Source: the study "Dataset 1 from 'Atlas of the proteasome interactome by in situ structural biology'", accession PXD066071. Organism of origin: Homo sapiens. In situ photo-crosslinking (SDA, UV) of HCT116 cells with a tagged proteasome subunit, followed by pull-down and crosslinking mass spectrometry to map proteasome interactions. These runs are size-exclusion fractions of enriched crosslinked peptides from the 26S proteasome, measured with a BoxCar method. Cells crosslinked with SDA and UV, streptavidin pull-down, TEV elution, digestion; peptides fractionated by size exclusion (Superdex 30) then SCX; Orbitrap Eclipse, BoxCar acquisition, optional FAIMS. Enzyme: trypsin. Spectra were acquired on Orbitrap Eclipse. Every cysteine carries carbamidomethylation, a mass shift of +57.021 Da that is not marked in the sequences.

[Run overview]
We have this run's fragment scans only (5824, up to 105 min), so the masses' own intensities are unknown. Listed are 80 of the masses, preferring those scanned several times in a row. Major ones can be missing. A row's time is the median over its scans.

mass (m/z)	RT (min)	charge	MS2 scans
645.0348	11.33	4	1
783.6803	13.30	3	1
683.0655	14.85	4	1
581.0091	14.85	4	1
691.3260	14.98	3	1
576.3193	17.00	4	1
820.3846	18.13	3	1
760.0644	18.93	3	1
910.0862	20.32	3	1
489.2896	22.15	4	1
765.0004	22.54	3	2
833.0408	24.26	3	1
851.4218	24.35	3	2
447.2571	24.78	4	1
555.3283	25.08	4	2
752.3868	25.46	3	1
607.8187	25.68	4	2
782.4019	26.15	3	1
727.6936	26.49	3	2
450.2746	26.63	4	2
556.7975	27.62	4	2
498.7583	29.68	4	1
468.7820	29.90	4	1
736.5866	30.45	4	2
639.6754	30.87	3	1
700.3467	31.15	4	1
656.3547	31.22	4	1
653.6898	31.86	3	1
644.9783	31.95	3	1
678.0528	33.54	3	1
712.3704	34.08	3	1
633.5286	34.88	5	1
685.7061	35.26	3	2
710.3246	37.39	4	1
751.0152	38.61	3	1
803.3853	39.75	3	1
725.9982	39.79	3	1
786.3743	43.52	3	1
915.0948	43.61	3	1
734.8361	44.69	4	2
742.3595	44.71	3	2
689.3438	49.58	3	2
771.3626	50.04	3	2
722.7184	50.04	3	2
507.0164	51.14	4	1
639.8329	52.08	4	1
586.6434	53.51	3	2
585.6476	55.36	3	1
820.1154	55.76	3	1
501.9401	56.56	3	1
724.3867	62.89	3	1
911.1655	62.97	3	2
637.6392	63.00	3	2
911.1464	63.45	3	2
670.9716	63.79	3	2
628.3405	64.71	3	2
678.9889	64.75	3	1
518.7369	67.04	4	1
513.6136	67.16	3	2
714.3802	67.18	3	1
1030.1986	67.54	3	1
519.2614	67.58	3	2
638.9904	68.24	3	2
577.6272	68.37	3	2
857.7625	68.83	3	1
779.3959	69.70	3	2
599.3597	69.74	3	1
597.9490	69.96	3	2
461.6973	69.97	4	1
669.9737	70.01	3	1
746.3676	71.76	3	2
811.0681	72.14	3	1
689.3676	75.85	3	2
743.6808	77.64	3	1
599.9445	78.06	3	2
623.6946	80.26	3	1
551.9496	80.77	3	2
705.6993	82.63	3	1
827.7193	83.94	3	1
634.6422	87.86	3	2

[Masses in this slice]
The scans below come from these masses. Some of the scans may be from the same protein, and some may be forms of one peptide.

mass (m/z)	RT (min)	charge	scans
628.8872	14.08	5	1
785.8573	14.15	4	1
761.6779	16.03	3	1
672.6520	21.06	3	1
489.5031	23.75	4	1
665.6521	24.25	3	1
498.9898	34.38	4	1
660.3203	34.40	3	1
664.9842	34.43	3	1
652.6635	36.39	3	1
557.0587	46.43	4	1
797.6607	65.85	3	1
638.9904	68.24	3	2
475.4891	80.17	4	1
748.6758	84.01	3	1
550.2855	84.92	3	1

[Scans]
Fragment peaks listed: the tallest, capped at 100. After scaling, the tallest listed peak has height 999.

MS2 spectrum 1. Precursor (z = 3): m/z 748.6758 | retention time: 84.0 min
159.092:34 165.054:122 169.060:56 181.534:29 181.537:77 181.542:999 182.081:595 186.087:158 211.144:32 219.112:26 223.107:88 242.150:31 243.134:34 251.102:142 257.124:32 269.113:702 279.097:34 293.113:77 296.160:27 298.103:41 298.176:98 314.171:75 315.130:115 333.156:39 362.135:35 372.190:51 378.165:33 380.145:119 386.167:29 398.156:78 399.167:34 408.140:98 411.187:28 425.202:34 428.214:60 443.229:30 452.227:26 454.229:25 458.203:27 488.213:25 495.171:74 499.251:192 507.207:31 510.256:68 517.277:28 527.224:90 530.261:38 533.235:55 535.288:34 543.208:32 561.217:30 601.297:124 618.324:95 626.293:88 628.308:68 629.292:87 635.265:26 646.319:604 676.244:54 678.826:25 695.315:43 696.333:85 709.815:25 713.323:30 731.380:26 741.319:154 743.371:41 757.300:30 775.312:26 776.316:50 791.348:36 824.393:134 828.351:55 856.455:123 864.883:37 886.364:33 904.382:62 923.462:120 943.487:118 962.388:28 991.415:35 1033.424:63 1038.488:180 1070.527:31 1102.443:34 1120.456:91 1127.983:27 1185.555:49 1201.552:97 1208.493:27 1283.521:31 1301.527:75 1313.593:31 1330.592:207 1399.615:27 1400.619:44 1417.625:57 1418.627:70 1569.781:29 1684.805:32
Candidates, best first: {"GQELAFPLSPDWQVDYESY": "very strong"}
From: Elongation factor 1-gamma (EEF1G, P26641)
Interpreted peaks:
- 182.081: y1
- 269.113: y2
- 398.156: y3
- 561.217: y4
- 676.244: y5
- 775.312: y6
- 1301.527: y10
- 186.087: b2
- 315.130: b3
- 428.214: b4
- 499.251: b5
- 646.319: b6
- 743.371: b7
- 856.455: b8
- 943.487: b9
- 251.102: y2-H2O
- 380.145: y3-H2O
- 543.208: y4-H2O
- 757.300: y6-H2O
- 1283.521: y10-H2O
- 169.060: b2-NH3
- 298.103: b3-NH3
- 411.187: b4-NH3
- 628.308: b6-H2O
- 629.292: b6-NH3
- 618.324: a6
- 211.144: internal PL
- 219.112: internal AF
- 243.134: internal EL
- 279.097: internal DY
- 293.113: internal YE
- 296.160: internal ELA-H2O
- 298.176: internal PLS
- 314.171: internal ELA
- 378.165: internal VDY
- 399.167: internal PDW
- 408.140: internal DYE
- 495.171: internal DYES
- 507.207: internal VDYE
- 510.256: internal PLSPD
- 527.224: internal PDWQ
- 626.293: internal PDWQV
- 696.333: internal PLSPDW
- 741.319: internal PDWQVD
- 159.092: Imm-W

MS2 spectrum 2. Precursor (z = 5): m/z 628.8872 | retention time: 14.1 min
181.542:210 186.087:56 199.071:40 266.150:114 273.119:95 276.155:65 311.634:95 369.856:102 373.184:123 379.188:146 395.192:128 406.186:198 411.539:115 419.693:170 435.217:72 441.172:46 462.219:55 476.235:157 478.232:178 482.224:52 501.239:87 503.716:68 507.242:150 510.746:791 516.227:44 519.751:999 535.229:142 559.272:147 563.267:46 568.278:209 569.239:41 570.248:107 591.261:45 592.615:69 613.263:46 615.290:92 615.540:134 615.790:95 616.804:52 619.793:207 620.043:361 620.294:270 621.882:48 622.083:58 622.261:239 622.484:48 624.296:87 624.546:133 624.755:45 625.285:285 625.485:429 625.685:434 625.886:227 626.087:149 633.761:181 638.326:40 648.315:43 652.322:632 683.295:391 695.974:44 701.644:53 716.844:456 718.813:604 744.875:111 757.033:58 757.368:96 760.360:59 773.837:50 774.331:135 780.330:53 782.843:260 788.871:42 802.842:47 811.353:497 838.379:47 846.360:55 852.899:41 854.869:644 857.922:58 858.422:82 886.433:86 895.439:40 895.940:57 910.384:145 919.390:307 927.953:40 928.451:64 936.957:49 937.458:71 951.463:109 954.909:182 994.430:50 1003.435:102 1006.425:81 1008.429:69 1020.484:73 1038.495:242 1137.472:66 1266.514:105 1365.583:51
Candidates, best first: {"REQSHAEISPPAESGQAVEECKEEGEEK": "very strong"}
From: A-kinase anchor protein 12 (AKAP12, Q02952)
Interpreted peaks:
- 276.155: y2
- 462.219: y4
- 591.261: y5
- 1008.429: y8
- 1137.472: y9
- 569.239: y9++
- 1266.514: y10
- 633.761: y10++
- 1365.583: y11
- 683.295: y11++
- 718.813: y12++
- 782.843: y13++
- 811.353: y14++
- 854.869: y15++
- 570.248: y15+++
- 919.390: y16++
- 613.263: y16+++
- 954.909: y17++
- 1003.435: y18++
- 701.644: y19+++
- 501.239: b4
- 838.379: b7
- 419.693: b7++
- 951.463: b8
- 476.235: b8++
- 1038.495: b9
- 519.751: b9++
- 568.278: b10++
- 379.188: b10+++
- 616.804: b11++
- 411.539: b11+++
- 652.322: b12++
- 435.217: b12+++
- 716.844: b13++
- 478.232: b13+++
- 760.360: b14++
- 507.242: b14+++
- 788.871: b15++
- 852.899: b16++
- 592.615: b17+++
- 624.755: y10-H2O++
- 773.837: y13-H2O++
- 774.331: y13-NH3++
- 802.842: y14-NH3++
- 846.360: y15-NH3++
- 910.384: y16-H2O++
- 994.430: y18-H2O++
- 620.294: b5-H2O
- 1020.484: b9-H2O
- 510.746: b9-H2O++
- 559.272: b10-H2O++
- 625.285: prec-H2O^5
- 625.485: prec-NH3^5
- 186.087: internal GQ
- 266.150: internal PPA
- 273.119: internal SGQ
- 395.192: internal PPAE
- 482.224: internal PPAES
- 625.685: prec-NH3^5 M+1
- 625.886: prec-NH3^5 M+2
- 626.087: prec-NH3^5 M+3
Probably co-isolated: ENSGAAEKPVTIHATPEGTSEACR, charge 4, m/z 628.80; its peaks: y3 406.186, y4 535.229, y5 622.261, y7 780.330, y9 1006.425

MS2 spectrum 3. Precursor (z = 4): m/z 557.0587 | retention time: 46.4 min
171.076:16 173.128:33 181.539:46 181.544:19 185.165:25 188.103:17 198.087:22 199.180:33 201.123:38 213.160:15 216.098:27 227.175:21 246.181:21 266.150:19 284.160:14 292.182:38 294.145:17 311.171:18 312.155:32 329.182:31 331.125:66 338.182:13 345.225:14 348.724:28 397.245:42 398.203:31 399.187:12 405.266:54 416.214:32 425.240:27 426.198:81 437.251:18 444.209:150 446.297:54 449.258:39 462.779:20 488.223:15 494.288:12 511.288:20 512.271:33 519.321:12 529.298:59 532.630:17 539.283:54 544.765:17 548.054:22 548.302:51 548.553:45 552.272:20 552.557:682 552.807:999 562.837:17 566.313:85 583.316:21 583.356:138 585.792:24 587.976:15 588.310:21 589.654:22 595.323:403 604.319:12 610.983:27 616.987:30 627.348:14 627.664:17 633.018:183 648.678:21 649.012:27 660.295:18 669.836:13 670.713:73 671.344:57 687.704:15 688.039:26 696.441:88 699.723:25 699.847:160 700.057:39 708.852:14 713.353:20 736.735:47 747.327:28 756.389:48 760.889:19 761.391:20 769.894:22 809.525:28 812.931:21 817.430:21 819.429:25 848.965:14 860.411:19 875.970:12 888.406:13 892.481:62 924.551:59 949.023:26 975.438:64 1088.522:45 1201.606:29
Candidates, best first: {"QSLLSTDREASIDILHSIVK": "very strong"}
From: 26S proteasome non-ATPase regulatory subunit 11 (PSMD11, O00231)
Interpreted peaks:
- 246.181: y2
- 446.297: y4
- 583.356: y5
- 292.182: y5++
- 696.441: y6
- 348.724: y6++
- 809.525: y7
- 405.266: y7++
- 924.551: y8
- 462.779: y8++
- 519.321: y9++
- 562.837: y10++
- 494.288: y13+++
- 532.630: y14+++
- 848.965: y15++
- 566.313: y15+++
- 892.481: y16++
- 595.323: y16+++
- 949.023: y17++
- 633.018: y17+++
- 670.713: y18+++
- 699.723: y19+++
- 216.098: b2
- 329.182: b3
- 529.298: b5
- 708.852: b13++
- 198.087: b2-H2O
- 311.171: b3-H2O
- 312.155: b3-NH3
- 425.240: b4-NH3
- 511.288: b5-H2O
- 512.271: b5-NH3
- 585.792: b11-H2O++
- 699.847: b13-H2O++
- 756.389: b14-H2O++
- 812.931: b15-H2O++
- 188.103: a2
- 552.557: prec-H2O++++
- 552.807: prec-NH3++++
- 173.128: internal SL-CO
- 185.165: internal IV-CO
- 199.180: internal LL-CO
- 201.123: internal SL
- 213.160: internal IV
- 227.175: internal LL
- 338.182: internal LHS
- 437.251: internal HSIV
- 700.057: y19+++ M+1

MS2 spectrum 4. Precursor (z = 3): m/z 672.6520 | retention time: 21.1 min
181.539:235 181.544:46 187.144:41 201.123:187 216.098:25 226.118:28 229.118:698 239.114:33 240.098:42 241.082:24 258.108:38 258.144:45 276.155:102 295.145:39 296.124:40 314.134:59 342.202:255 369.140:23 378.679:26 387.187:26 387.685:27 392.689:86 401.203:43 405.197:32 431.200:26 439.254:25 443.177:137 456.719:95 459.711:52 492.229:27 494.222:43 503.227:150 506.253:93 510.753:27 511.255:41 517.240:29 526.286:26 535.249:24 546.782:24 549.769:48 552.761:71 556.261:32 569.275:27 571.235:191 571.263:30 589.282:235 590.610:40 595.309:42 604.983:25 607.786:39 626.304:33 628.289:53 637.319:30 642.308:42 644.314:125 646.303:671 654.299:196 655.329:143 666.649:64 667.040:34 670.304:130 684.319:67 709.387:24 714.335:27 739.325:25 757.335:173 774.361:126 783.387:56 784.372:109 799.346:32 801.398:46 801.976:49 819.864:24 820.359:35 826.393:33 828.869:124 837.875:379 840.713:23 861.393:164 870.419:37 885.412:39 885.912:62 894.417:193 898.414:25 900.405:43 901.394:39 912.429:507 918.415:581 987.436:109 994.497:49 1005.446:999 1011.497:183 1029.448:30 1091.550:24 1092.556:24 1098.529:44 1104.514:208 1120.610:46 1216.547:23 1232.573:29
Candidates, best first: {"VELPSEEQVSGSQGPSEEK": "very strong"}
From: A-kinase anchor protein 12 (AKAP12, Q02952)
Interpreted peaks:
- 276.155: y2
- 405.197: y3
- 492.229: y4
- 589.282: y5
- 295.145: y5++
- 646.303: y6
- 774.361: y7
- 387.685: y7++
- 861.393: y8
- 431.200: y8++
- 918.415: y9
- 459.711: y9++
- 1005.446: y10
- 503.227: y10++
- 1104.514: y11
- 552.761: y11++
- 1232.573: y12
- 837.875: y16++
- 894.417: y17++
- 229.118: b2
- 342.202: b3
- 439.254: b4
- 526.286: b5
- 655.329: b6
- 784.372: b7
- 912.429: b8
- 1011.497: b9
- 1098.529: b10
- 258.144: y2-H2O
- 387.187: y3-H2O
- 628.289: y6-H2O
- 757.335: y7-NH3
- 378.679: y7-H2O++
- 900.405: y9-H2O
- 901.394: y9-NH3
- 987.436: y10-H2O
- 494.222: y10-H2O++
- 607.786: y12-H2O++
- 828.869: y16-H2O++
- 885.412: y17-H2O++
- 885.912: y17-NH3++
- 637.319: b6-H2O
- 201.123: a2
- 666.649: prec-H2O+++
- 216.098: internal SQ
- 240.098: internal EQ-H2O
- 258.108: internal EQ
- 296.124: internal PSE-H2O
- 314.134: internal PSE
- 443.177: internal PSEE
- 571.235: internal PSEEQ
- 670.304: internal PSEEQV

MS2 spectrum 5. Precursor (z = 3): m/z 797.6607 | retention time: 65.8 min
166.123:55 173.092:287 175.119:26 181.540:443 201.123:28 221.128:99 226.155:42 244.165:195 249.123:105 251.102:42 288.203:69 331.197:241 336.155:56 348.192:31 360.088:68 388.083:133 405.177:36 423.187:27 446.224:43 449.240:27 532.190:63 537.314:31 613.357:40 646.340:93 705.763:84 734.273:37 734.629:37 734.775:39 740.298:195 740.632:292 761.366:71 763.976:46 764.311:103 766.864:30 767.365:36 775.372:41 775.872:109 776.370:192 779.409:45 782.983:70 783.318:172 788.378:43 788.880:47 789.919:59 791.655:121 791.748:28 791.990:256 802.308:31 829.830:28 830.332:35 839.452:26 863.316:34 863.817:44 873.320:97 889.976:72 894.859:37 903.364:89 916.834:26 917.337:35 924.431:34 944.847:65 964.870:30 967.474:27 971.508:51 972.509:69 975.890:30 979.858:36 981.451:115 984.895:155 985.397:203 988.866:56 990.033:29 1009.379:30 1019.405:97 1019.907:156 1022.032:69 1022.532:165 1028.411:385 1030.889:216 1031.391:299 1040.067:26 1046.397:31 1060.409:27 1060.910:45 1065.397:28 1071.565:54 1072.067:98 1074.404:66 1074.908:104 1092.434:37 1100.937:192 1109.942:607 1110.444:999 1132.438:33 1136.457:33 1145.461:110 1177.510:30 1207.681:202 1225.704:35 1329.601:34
Candidates, best first: {"TAYSYFYEAFEGYDSIDSPK + a calcium ion in place of two protons (+37.947 Da) (site open)": "strong"}
From: 26S proteasome non-ATPase regulatory subunit 11 (PSMD11, O00231)
Interpreted peaks:
- 244.165: y2
- 331.197: y3
- 446.224: y4
- 646.340: y6
- 761.366: y7
- 924.431: y8
- 981.451: y9
- 829.830: y14++
- 903.364: y15++
- 984.895: y16++
- 1028.411: y17++
- 1109.942: y18++
- 740.298: y18+++
- 1145.461: y19++
- 763.976: y19+++
- 173.092: b2
- 336.155: b3
- 423.187: b4
- 226.155: y2-H2O
- 975.890: y16-H2O++
- 1019.405: y17-H2O++
- 1019.907: y17-NH3++
- 1100.937: y18-H2O++
- 1136.457: y19-H2O++
- 405.177: b4-H2O
- 791.655: prec-H2O+++
- 791.990: prec-NH3+++
- 740.632: y18+++ M+1
- 764.311: y19+++ M+1
- 830.332: y14++ M+1
- 985.397: y16++ M+1
- 1110.444: y18++ M+1

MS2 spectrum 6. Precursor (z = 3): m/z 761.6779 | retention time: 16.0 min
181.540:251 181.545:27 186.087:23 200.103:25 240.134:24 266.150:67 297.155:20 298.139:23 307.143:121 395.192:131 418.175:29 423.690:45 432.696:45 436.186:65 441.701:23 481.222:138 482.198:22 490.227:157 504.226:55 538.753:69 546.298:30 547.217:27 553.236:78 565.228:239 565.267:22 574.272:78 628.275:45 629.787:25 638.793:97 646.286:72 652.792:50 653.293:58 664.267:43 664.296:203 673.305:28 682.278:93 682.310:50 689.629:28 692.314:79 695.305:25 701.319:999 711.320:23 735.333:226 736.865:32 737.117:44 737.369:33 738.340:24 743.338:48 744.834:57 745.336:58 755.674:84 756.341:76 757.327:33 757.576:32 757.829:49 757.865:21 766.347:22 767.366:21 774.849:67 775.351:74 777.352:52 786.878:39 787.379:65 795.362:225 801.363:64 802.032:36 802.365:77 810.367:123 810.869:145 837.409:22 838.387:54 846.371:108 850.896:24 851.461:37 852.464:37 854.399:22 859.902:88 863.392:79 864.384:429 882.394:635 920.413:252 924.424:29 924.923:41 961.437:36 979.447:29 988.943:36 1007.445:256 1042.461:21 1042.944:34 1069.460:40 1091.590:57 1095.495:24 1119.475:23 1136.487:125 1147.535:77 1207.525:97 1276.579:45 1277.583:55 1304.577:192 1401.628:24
Candidates, best first: {"EQSHAEISPPAESGQAVEECK": "very strong"}
From: A-kinase anchor protein 12 (AKAP12, Q02952)
Interpreted peaks:
- 307.143: y2
- 436.186: y3
- 565.228: y4
- 664.296: y5
- 735.333: y6
- 863.392: y7
- 920.413: y8
- 1007.445: y9
- 504.226: y9++
- 1136.487: y10
- 1207.525: y11
- 1304.577: y12
- 652.792: y12++
- 1401.628: y13
- 701.319: y13++
- 744.834: y14++
- 482.198: b4
- 553.236: b5
- 682.278: b6
- 795.362: b7
- 882.394: b8
- 441.701: b8++
- 979.447: b9
- 490.227: b9++
- 538.753: b10++
- 1147.535: b11
- 574.272: b11++
- 1276.579: b12
- 638.793: b12++
- 682.310: b13++
- 774.849: b15++
- 810.367: b16++
- 859.902: b17++
- 924.424: b18++
- 988.943: b19++
- 418.175: y3-H2O
- 547.217: y4-H2O
- 646.286: y5-H2O
- 846.371: y7-NH3
- 423.690: y7-NH3++
- 692.314: y13-H2O++
- 664.267: b6-H2O
- 777.352: b7-H2O
- 864.384: b8-H2O
- 432.696: b8-H2O++
- 961.437: b9-H2O
- 481.222: b9-H2O++
- 565.267: b11-H2O++
- 629.787: b12-H2O++
- 673.305: b13-H2O++
- 850.896: b17-H2O++
- 767.366: a7
- 854.399: a8
- 755.674: prec-H2O+++
- 186.087: internal GQ
- 200.103: internal QA
- 266.150: internal PPA
- 298.139: internal PAE
- 395.192: internal PPAE
- 653.293: y12++ M+1
- 745.336: y14++ M+1
- 775.351: b15++ M+1
- 810.869: b16++ M+1
- 924.923: b18++ M+1
- 1277.583: b12 M+1

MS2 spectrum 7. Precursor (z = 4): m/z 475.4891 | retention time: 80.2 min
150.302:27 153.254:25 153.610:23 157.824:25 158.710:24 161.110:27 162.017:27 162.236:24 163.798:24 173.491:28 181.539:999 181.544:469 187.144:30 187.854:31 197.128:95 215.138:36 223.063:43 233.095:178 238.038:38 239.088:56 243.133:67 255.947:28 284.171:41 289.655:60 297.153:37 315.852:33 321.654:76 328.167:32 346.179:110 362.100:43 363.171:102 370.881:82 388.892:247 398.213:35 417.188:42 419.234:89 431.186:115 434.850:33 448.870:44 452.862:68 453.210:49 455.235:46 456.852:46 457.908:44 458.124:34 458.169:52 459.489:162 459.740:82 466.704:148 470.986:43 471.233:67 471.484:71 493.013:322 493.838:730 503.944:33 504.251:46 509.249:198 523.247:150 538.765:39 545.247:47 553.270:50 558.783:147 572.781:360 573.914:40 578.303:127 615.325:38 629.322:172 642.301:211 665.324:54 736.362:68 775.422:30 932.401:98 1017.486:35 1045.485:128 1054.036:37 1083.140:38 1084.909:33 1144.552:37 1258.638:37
Candidates, best first: {"AESKEPIEEEPTGAGLNK": "weak"}
From: Splicing regulator SDE2 (SDE2, Q6IQ49), if the peptide is right
Interpreted peaks:
- 1144.552: y11
- 572.781: y11++
- 629.322: y12++
- 545.247: b5
- 642.301: b6
- 321.654: b6++
- 470.986: prec-H2O++++
- 471.233: prec-NH3++++
- 471.484: prec-NH3++++ M+1

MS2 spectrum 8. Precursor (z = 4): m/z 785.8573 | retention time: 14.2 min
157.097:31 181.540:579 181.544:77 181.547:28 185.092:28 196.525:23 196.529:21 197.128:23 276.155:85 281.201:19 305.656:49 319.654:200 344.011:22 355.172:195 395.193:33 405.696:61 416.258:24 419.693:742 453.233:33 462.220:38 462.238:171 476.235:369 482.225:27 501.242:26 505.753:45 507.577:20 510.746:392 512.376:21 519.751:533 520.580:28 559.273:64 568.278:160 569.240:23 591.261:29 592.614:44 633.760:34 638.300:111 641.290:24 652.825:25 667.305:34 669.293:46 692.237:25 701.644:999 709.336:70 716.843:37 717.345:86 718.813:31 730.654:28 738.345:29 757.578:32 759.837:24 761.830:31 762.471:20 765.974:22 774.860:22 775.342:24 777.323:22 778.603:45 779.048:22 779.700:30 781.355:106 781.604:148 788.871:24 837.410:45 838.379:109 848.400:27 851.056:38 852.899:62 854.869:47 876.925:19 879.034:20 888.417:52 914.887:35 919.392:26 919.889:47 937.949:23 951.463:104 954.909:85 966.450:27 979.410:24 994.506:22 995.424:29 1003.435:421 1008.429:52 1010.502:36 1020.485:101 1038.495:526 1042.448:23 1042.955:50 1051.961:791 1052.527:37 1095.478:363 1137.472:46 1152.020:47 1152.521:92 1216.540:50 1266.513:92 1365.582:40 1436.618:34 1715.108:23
Same neutral mass as scan 2, at another charge and at about the same time. Recurring here: that scan's y10++, y11, y12++, y15++, y16++, y17++, y18++ and y19+++.
Candidates, best first: {"REQSHAEISPPAESGQAVEECKEEGEEK": "very strong"}
From: A-kinase anchor protein 12 (AKAP12, Q02952)
Interpreted peaks:
- 276.155: y2
- 462.220: y4
- 591.261: y5
- 848.400: y7
- 1008.429: y8
- 1137.472: y9
- 569.240: y9++
- 1266.513: y10
- 633.760: y10++
- 1365.582: y11
- 1436.618: y12
- 718.813: y12++
- 854.869: y15++
- 919.392: y16++
- 954.909: y17++
- 1003.435: y18++
- 669.293: y18+++
- 1051.961: y19++
- 701.644: y19+++
- 1095.478: y20++
- 730.654: y20+++
- 1152.020: y21++
- 1216.540: y22++
- 501.242: b4
- 638.300: b5
- 319.654: b5++
- 709.336: b6
- 355.172: b6++
- 838.379: b7
- 419.693: b7++
- 951.463: b8
- 476.235: b8++
- 1038.495: b9
- 519.751: b9++
- 568.278: b10++
- 716.843: b13++
- 788.871: b15++
- 852.899: b16++
- 888.417: b17++
- 592.614: b17+++
- 937.949: b18++
- 1042.955: y19-H2O++
- 1020.485: b9-H2O
- 510.746: b9-H2O++
- 559.273: b10-H2O++
- 1010.502: a9
- 781.355: prec-H2O++++
- 781.604: prec-NH3++++
- 157.097: internal SP-CO
- 185.092: internal SP
- 395.193: internal PPAE
- 482.225: internal PPAES
- 919.889: y16++ M+1
- 1152.521: y21++ M+1

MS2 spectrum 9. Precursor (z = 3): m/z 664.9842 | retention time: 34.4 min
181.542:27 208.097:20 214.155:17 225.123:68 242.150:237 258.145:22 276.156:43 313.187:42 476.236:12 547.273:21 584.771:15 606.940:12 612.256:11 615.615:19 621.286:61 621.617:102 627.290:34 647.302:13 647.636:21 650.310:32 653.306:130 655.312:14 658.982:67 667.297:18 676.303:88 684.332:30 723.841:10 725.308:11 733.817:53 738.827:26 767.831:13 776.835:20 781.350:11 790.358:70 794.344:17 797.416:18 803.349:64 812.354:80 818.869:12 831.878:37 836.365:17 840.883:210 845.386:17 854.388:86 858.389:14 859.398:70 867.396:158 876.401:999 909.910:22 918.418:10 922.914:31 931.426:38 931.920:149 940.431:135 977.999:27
Candidates, best first: {"LQATLDMQSGIIHAAEEK with a calcium ion in place of two protons (+37.947 Da); the site is not settled": "strong"}
From: 26S proteasome non-ATPase regulatory subunit 11 (PSMD11, O00231)
Interpreted peaks:
- 276.156: y2
- 476.236: y4
- 547.273: y5
- 684.332: y6
- 797.416: y7
- 733.817: y13++
- 790.358: y14++
- 840.883: y15++
- 876.401: y16++
- 940.431: y17++
- 627.290: y17+++
- 242.150: b2
- 313.187: b3
- 723.841: b13++
- 859.398: b16++
- 258.145: y2-H2O
- 725.308: y13-NH3++
- 781.350: y14-H2O++
- 831.878: y15-H2O++
- 867.396: y16-H2O++
- 931.426: y17-H2O++
- 931.920: y17-NH3++
- 225.123: b2-NH3
- 214.155: a2
- 658.982: prec-H2O+++

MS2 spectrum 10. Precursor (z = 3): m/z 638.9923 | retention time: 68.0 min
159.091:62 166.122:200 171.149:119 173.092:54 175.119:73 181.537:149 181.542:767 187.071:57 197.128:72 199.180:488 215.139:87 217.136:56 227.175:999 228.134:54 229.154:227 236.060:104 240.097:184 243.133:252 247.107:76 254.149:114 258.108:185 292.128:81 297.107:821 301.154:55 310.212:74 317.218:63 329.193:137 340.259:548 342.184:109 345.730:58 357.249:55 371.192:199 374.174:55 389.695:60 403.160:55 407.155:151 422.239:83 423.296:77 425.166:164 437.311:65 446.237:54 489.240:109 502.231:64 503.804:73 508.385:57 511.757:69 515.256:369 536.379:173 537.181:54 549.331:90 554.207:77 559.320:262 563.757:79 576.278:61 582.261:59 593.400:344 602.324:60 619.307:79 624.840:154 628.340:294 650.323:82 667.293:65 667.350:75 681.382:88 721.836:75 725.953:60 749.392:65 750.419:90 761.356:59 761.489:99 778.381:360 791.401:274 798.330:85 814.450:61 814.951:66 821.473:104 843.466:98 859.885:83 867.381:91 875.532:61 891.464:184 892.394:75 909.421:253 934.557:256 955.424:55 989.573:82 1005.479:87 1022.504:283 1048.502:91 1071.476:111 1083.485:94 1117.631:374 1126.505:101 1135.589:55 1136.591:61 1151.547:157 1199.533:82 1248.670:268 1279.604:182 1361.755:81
Candidates, best first: {"LILPVGPAGGNQMLEQYD": "very strong"}
From: Protein-L-isoaspartate(D-aspartate) O-methyltransferase (PCMT1, P22061)
Interpreted peaks:
- 297.107: y2
- 425.166: y3
- 554.207: y4
- 667.293: y5
- 798.330: y6
- 227.175: b2
- 340.259: b3
- 437.311: b4
- 536.379: b5
- 593.400: b6
- 761.489: b8
- 875.532: b10
- 989.573: b11
- 1117.631: b12
- 1248.670: b13
- 1361.755: b14
- 407.155: y3-H2O
- 537.181: y4-NH3
- 199.180: a2
- 508.385: a5
- 254.149: internal PVG
- 310.212: internal LPV
- 371.192: internal LEQ
- 374.174: internal MLE
- 422.239: internal PVGPA
- 423.296: internal ILPV
- 502.231: internal QMLE

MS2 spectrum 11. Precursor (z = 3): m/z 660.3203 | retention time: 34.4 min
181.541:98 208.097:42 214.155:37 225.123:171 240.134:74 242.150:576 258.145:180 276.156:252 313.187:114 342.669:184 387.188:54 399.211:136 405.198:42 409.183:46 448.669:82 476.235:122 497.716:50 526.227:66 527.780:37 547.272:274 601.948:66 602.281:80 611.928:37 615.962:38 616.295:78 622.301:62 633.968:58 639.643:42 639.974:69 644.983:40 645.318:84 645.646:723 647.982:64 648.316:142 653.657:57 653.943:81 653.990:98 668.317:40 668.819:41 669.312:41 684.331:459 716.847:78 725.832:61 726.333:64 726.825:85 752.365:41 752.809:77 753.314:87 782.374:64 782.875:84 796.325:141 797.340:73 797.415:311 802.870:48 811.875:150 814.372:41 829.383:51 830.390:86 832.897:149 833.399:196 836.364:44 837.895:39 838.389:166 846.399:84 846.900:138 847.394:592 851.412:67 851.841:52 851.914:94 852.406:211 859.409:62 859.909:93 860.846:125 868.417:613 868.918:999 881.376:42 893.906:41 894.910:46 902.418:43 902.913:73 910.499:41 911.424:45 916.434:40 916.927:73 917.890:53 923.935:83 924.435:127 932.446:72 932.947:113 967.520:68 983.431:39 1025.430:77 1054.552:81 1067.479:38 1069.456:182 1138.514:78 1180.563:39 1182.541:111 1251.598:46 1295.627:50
Relative to scan 9, this peptide measures about 13.99 Da lighter. The peaks in common include scan 9's b2, b3, y2, y4, y5, y6 and y7. Moved by the same mass, divided by the ion's charge: scan 9's b13++ to 716.847, b16++ to 852.406, y13++ to 726.825.
Candidates, best first: {"LQATLDMQSGIIHAAEEK with an aluminium ion in place of three protons (+23.958 Da); the site is not settled": "strong"}
From: 26S proteasome non-ATPase regulatory subunit 11 (PSMD11, O00231)
Interpreted peaks:
- 276.156: y2
- 405.198: y3
- 476.235: y4
- 547.272: y5
- 684.331: y6
- 342.669: y6++
- 797.415: y7
- 399.211: y7++
- 910.499: y8
- 967.520: y9
- 1054.552: y10
- 527.780: y10++
- 726.825: y13++
- 242.150: b2
- 313.187: b3
- 797.340: b7
- 1069.456: b10
- 1182.541: b11
- 1295.627: b12
- 716.847: b13++
- 752.365: b14++
- 852.406: b16++
- 916.927: b17++
- 258.145: y2-H2O
- 387.188: y3-H2O
- 924.435: y17-H2O++
- 225.123: b2-NH3
- 214.155: a2
- 409.183: internal HAAE

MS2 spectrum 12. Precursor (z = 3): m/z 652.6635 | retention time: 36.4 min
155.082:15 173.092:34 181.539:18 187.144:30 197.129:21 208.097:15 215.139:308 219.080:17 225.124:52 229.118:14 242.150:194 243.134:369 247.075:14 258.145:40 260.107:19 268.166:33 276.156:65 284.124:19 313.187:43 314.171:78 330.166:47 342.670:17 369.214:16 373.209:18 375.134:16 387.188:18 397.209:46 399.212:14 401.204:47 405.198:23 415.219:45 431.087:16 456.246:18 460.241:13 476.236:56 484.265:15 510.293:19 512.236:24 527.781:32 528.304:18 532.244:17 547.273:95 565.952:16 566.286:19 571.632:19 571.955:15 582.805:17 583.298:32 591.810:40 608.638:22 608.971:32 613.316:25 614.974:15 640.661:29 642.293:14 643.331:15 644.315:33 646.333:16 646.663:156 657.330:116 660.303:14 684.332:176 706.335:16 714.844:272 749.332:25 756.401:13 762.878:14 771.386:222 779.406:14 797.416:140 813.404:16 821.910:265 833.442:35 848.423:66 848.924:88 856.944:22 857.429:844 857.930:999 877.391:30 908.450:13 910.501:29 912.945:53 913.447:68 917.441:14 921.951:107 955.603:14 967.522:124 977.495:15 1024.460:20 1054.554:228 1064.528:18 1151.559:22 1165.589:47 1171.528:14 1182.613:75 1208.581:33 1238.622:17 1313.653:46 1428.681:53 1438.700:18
Compared with scan 11, this peptide measures about 22.97 Da lighter. Shared peaks include scan 11's y6, y6++, y7, y7++, y8, y9, y10 and y10++.
Candidates, best first: {"LQ(deam)ATLDMQSGIIHAAEEK": "very strong"}
From: 26S proteasome non-ATPase regulatory subunit 11 (PSMD11, O00231)
Interpreted peaks:
- 276.156: y2
- 405.198: y3
- 476.236: y4
- 547.273: y5
- 684.332: y6
- 342.670: y6++
- 797.416: y7
- 399.212: y7++
- 910.501: y8
- 967.522: y9
- 484.265: y9++
- 1054.554: y10
- 527.781: y10++
- 1182.613: y11
- 591.810: y11++
- 1313.653: y12
- 657.330: y12++
- 1428.681: y13
- 714.844: y13++
- 771.386: y14++
- 821.910: y15++
- 857.429: y16++
- 571.955: y16+++
- 921.951: y17++
- 243.134: b2
- 314.171: b3
- 415.219: b4
- 528.304: b5
- 643.331: b6
- 258.145: y2-H2O
- 387.188: y3-H2O
- 779.406: y7-H2O
- 1165.589: y11-NH3
- 582.805: y11-H2O++
- 583.298: y11-NH3++
- 706.335: y13-NH3++
- 762.878: y14-NH3++
- 813.404: y15-NH3++
- 848.423: y16-H2O++
- 912.945: y17-H2O++
- 225.124: b2-H2O
- 397.209: b4-H2O
- 510.293: b5-H2O
- 215.139: a2
- 646.663: prec-H2O+++
- 155.082: internal AT-H2O
- 173.092: internal AT
- 219.080: internal DM-CO
- 229.118: internal LD
- 247.075: internal DM
- 260.107: internal MQ
- 330.166: internal TLD
- 375.134: internal DMQ
- 401.204: internal ATLD
- 848.924: y16-H2O++ M+1
- 857.930: y16++ M+1
- 913.447: y17-H2O++ M+1

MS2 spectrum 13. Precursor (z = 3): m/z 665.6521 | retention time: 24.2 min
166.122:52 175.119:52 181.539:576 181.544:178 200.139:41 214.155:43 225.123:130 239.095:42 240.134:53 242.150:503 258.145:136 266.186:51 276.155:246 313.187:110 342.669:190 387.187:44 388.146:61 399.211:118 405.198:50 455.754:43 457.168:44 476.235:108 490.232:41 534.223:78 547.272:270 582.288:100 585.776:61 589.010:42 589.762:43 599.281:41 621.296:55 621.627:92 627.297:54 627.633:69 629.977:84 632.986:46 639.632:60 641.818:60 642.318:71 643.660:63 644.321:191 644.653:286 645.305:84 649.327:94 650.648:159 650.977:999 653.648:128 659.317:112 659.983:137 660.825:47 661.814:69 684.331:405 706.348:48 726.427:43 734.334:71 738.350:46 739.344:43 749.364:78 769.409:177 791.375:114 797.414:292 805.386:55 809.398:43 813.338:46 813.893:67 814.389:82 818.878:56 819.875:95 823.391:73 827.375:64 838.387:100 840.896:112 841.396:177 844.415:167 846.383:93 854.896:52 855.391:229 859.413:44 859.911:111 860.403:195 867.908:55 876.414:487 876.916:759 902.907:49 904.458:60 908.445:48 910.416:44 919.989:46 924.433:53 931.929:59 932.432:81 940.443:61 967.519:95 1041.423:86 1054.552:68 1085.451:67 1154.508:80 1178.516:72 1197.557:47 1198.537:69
Compared with scan 11, the neutral mass is about 16.00 Da heavier. Shared peaks include scan 11's y4, y5, y6, y6++, y7, y7++, y9 and y10. Shifted by that mass, divided by the ion's charge: scan 11's b7 to 813.338, b10 to 1085.451, b11 to 1198.537, b16++ to 860.403.
Candidates, best first: {"LQATLDM(ox)QSGIIHAAEEK + an aluminium ion in place of three protons (+23.958 Da) (site open)": "strong"}
From: 26S proteasome non-ATPase regulatory subunit 11 (PSMD11, O00231)
Interpreted peaks:
- 276.155: y2
- 405.198: y3
- 476.235: y4
- 547.272: y5
- 684.331: y6
- 342.669: y6++
- 797.414: y7
- 399.211: y7++
- 455.754: y8++
- 967.519: y9
- 1054.552: y10
- 242.150: b2
- 313.187: b3
- 813.338: b7
- 1085.451: b10
- 1198.537: b11
- 860.403: b16++
- 258.145: y2-H2O
- 387.187: y3-H2O
- 932.432: y17-H2O++
- 225.123: b2-NH3
- 214.155: a2
- 644.321: prec-CH4SO+++
- 659.983: prec-NH3+++
- 644.653: prec-CH4SO+++ M+1

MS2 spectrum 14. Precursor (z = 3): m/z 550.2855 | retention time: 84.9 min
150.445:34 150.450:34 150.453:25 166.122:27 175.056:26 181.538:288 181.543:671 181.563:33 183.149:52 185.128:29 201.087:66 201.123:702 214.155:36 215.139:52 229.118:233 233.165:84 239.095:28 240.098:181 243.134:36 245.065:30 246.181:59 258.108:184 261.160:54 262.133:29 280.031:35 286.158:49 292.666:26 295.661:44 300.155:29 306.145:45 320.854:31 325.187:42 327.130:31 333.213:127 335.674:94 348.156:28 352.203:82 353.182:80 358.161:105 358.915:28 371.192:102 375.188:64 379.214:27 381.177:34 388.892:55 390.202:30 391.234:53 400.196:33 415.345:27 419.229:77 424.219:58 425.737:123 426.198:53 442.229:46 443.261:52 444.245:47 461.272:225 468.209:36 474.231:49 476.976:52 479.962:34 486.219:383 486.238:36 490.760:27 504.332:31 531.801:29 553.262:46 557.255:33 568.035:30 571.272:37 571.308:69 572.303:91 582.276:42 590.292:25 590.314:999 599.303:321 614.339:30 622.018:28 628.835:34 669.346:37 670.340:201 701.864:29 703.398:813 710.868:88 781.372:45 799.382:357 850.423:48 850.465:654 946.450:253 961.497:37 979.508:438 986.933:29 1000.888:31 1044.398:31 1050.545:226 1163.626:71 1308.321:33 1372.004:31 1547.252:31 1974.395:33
Candidates, best first: {"DIEQIAEFLEQSVK": "very strong"}
From: DNA ligase 1 (LIG1, P18858)
Interpreted peaks:
- 246.181: y2
- 333.213: y3
- 461.272: y4
- 590.314: y5
- 295.661: y5++
- 703.398: y6
- 352.203: y6++
- 850.465: y7
- 425.737: y7++
- 979.508: y8
- 1050.545: y9
- 1163.626: y10
- 710.868: y12++
- 229.118: b2
- 358.161: b3
- 486.219: b4
- 599.303: b5
- 670.340: b6
- 799.382: b7
- 946.450: b8
- 443.261: y4-H2O
- 444.245: y4-NH3
- 572.303: y5-H2O
- 961.497: y8-H2O
- 701.864: y12-H2O++
- 468.209: b4-H2O
- 582.276: b5-NH3
- 781.372: b7-H2O
- 201.123: a2
- 571.308: a5
- 185.128: internal IA
- 201.087: internal AE
- 215.139: internal IE-CO
- 233.165: internal FL-CO
- 240.098: internal EQ-H2O
- 243.134: internal IE
- 258.108: internal EQ
- 261.160: internal FL
- 348.156: internal AEF
- 353.182: internal IEQ-H2O
- 371.192: internal IEQ
- 390.202: internal EFL
- 442.229: internal EQIA

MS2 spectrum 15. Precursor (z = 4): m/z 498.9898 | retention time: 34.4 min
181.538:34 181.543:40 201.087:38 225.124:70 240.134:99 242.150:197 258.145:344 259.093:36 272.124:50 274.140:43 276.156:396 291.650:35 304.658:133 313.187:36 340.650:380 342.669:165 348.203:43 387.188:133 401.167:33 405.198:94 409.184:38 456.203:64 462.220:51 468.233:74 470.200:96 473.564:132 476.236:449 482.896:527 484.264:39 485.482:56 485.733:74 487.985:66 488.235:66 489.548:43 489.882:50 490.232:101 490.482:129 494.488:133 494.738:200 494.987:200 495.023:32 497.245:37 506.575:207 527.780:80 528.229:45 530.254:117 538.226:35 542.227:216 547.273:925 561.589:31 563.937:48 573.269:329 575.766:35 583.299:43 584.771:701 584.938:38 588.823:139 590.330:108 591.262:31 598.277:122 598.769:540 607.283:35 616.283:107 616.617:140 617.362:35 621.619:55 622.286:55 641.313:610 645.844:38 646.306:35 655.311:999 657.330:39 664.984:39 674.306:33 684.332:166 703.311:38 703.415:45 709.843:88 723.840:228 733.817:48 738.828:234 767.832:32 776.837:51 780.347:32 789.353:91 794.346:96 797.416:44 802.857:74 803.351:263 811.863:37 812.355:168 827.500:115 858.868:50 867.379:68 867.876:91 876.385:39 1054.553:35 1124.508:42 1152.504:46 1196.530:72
The same neutral mass as scan 9, in a different charge state and at about the same time. The peaks in common include scan 9's b3, b13++, y2, y4, y5, y6, y7 and y13++.
Candidates, best first: {"LQATLDMQSGIIHAAEEK, carrying a calcium ion in place of two protons (+37.947 Da) at an undetermined site": "strong"}
From: 26S proteasome non-ATPase regulatory subunit 11 (PSMD11, O00231)
Interpreted peaks:
- 276.156: y2
- 405.198: y3
- 476.236: y4
- 547.273: y5
- 274.140: y5++
- 684.332: y6
- 342.669: y6++
- 797.416: y7
- 484.264: y9++
- 1054.553: y10
- 527.780: y10++
- 657.330: y12++
- 733.817: y13++
- 489.548: y13+++
- 242.150: b2
- 313.187: b3
- 1196.530: b11
- 723.840: b13++
- 258.145: y2-H2O
- 387.188: y3-H2O
- 583.299: y11-NH3++
- 225.124: b2-NH3
- 494.488: prec-H2O++++
- 494.738: prec-NH3++++
- 664.984: prec+++
- 272.124: internal AAE
- 401.167: internal AAEE
- 409.184: internal HAAE
- 489.882: y13+++ M+1
- 494.987: prec-NH3++++ M+1

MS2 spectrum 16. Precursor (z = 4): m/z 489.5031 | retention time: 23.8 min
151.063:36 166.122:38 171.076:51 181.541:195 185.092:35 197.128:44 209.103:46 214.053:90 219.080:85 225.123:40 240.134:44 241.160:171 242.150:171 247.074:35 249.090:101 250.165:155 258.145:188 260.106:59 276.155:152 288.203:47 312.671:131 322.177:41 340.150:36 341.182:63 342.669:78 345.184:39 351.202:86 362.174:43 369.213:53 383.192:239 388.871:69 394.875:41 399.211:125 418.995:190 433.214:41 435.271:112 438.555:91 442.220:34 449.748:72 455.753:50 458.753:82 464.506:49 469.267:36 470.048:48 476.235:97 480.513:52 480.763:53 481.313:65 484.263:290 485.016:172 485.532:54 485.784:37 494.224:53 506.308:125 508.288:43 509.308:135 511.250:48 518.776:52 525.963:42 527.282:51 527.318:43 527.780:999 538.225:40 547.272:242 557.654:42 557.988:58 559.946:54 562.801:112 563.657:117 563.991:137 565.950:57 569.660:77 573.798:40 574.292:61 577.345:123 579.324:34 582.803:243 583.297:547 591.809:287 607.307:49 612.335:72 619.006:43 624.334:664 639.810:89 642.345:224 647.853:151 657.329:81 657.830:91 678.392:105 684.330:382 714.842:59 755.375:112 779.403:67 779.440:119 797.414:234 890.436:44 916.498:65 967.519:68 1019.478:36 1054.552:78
Against scan 12, the neutral mass is about 0.99 Da lighter. Recurring here: that scan's y7++, y9, y9++, y10, y10++, y11++, y12++ and y13++. Shifted by that mass: that scan's b2 to 242.150, b5 to 527.318, b6 to 642.345.
Candidates, best first: {"LQATLDMQSGIIHAAEEK": "very strong"}
From: 26S proteasome non-ATPase regulatory subunit 11 (PSMD11, O00231)
Interpreted peaks:
- 276.155: y2
- 476.235: y4
- 547.272: y5
- 684.330: y6
- 342.669: y6++
- 797.414: y7
- 399.211: y7++
- 455.753: y8++
- 967.519: y9
- 484.263: y9++
- 1054.552: y10
- 527.780: y10++
- 591.809: y11++
- 394.875: y11+++
- 657.329: y12++
- 438.555: y12+++
- 714.842: y13++
- 242.150: b2
- 527.318: b5
- 642.345: b6
- 258.145: y2-H2O
- 779.403: y7-H2O
- 518.776: y10-H2O++
- 582.803: y11-H2O++
- 583.297: y11-NH3++
- 225.123: b2-NH3
- 509.308: b5-H2O
- 624.334: b6-H2O
- 755.375: b7-H2O
- 209.103: internal HA
- 219.080: internal DM-CO
- 247.074: internal DM
- 260.106: internal MQ
- 435.271: internal IIHA
- 657.830: y12++ M+1

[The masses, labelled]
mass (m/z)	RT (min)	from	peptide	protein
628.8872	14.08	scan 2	REQSHAEISPPAESGQAVEECKEEGEEK	AKAP12
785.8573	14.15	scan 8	REQSHAEISPPAESGQAVEECKEEGEEK	AKAP12
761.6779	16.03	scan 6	EQSHAEISPPAESGQAVEECK	AKAP12
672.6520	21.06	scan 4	VELPSEEQVSGSQGPSEEK	AKAP12
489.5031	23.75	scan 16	LQATLDMQSGIIHAAEEK	PSMD11
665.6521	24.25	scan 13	LQATLDM(ox)QSGIIHAAEEK with an aluminium ion in place of three protons (+23.958 Da); the site is not settled	PSMD11
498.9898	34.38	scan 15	LQATLDMQSGIIHAAEEK and a calcium ion in place of two protons (+37.947 Da), position not fixed by the fragments	PSMD11
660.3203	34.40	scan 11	LQATLDMQSGIIHAAEEK and an aluminium ion in place of three protons (+23.958 Da), position not fixed by the fragments	PSMD11
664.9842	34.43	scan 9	LQATLDMQSGIIHAAEEK plus a calcium ion in place of two protons (+37.947 Da), site not determined	PSMD11
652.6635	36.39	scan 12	LQ(deam)ATLDMQSGIIHAAEEK	PSMD11
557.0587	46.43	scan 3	QSLLSTDREASIDILHSIVK	PSMD11
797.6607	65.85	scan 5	TAYSYFYEAFEGYDSIDSPK with a calcium ion in place of two protons (+37.947 Da); the site is not settled	PSMD11
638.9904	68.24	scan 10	LILPVGPAGGNQMLEQYD	PCMT1
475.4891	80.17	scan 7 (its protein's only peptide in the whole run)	AESKEPIEEEPTGAGLNK (uncertain)	SDE2, if the peptide is right (rests on one peptide)
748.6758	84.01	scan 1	GQELAFPLSPDWQVDYESY	EEF1G
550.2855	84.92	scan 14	DIEQIAEFLEQSVK	LIG1

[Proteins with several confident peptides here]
- Scans 2, 4, 6 and 8: 3 peptides of A-kinase anchor protein 12 (AKAP12, Q02952). These scans cover residues 245-272 and 377-395 of its 1782 residues.
- Scans 3, 5, 9, 11, 12, 13, 15 and 16: 3 peptides of 26S proteasome non-ATPase regulatory subunit 11 (PSMD11, O00231). These scans cover residues 13-32, 206-223 and 227-246 of its 422 residues.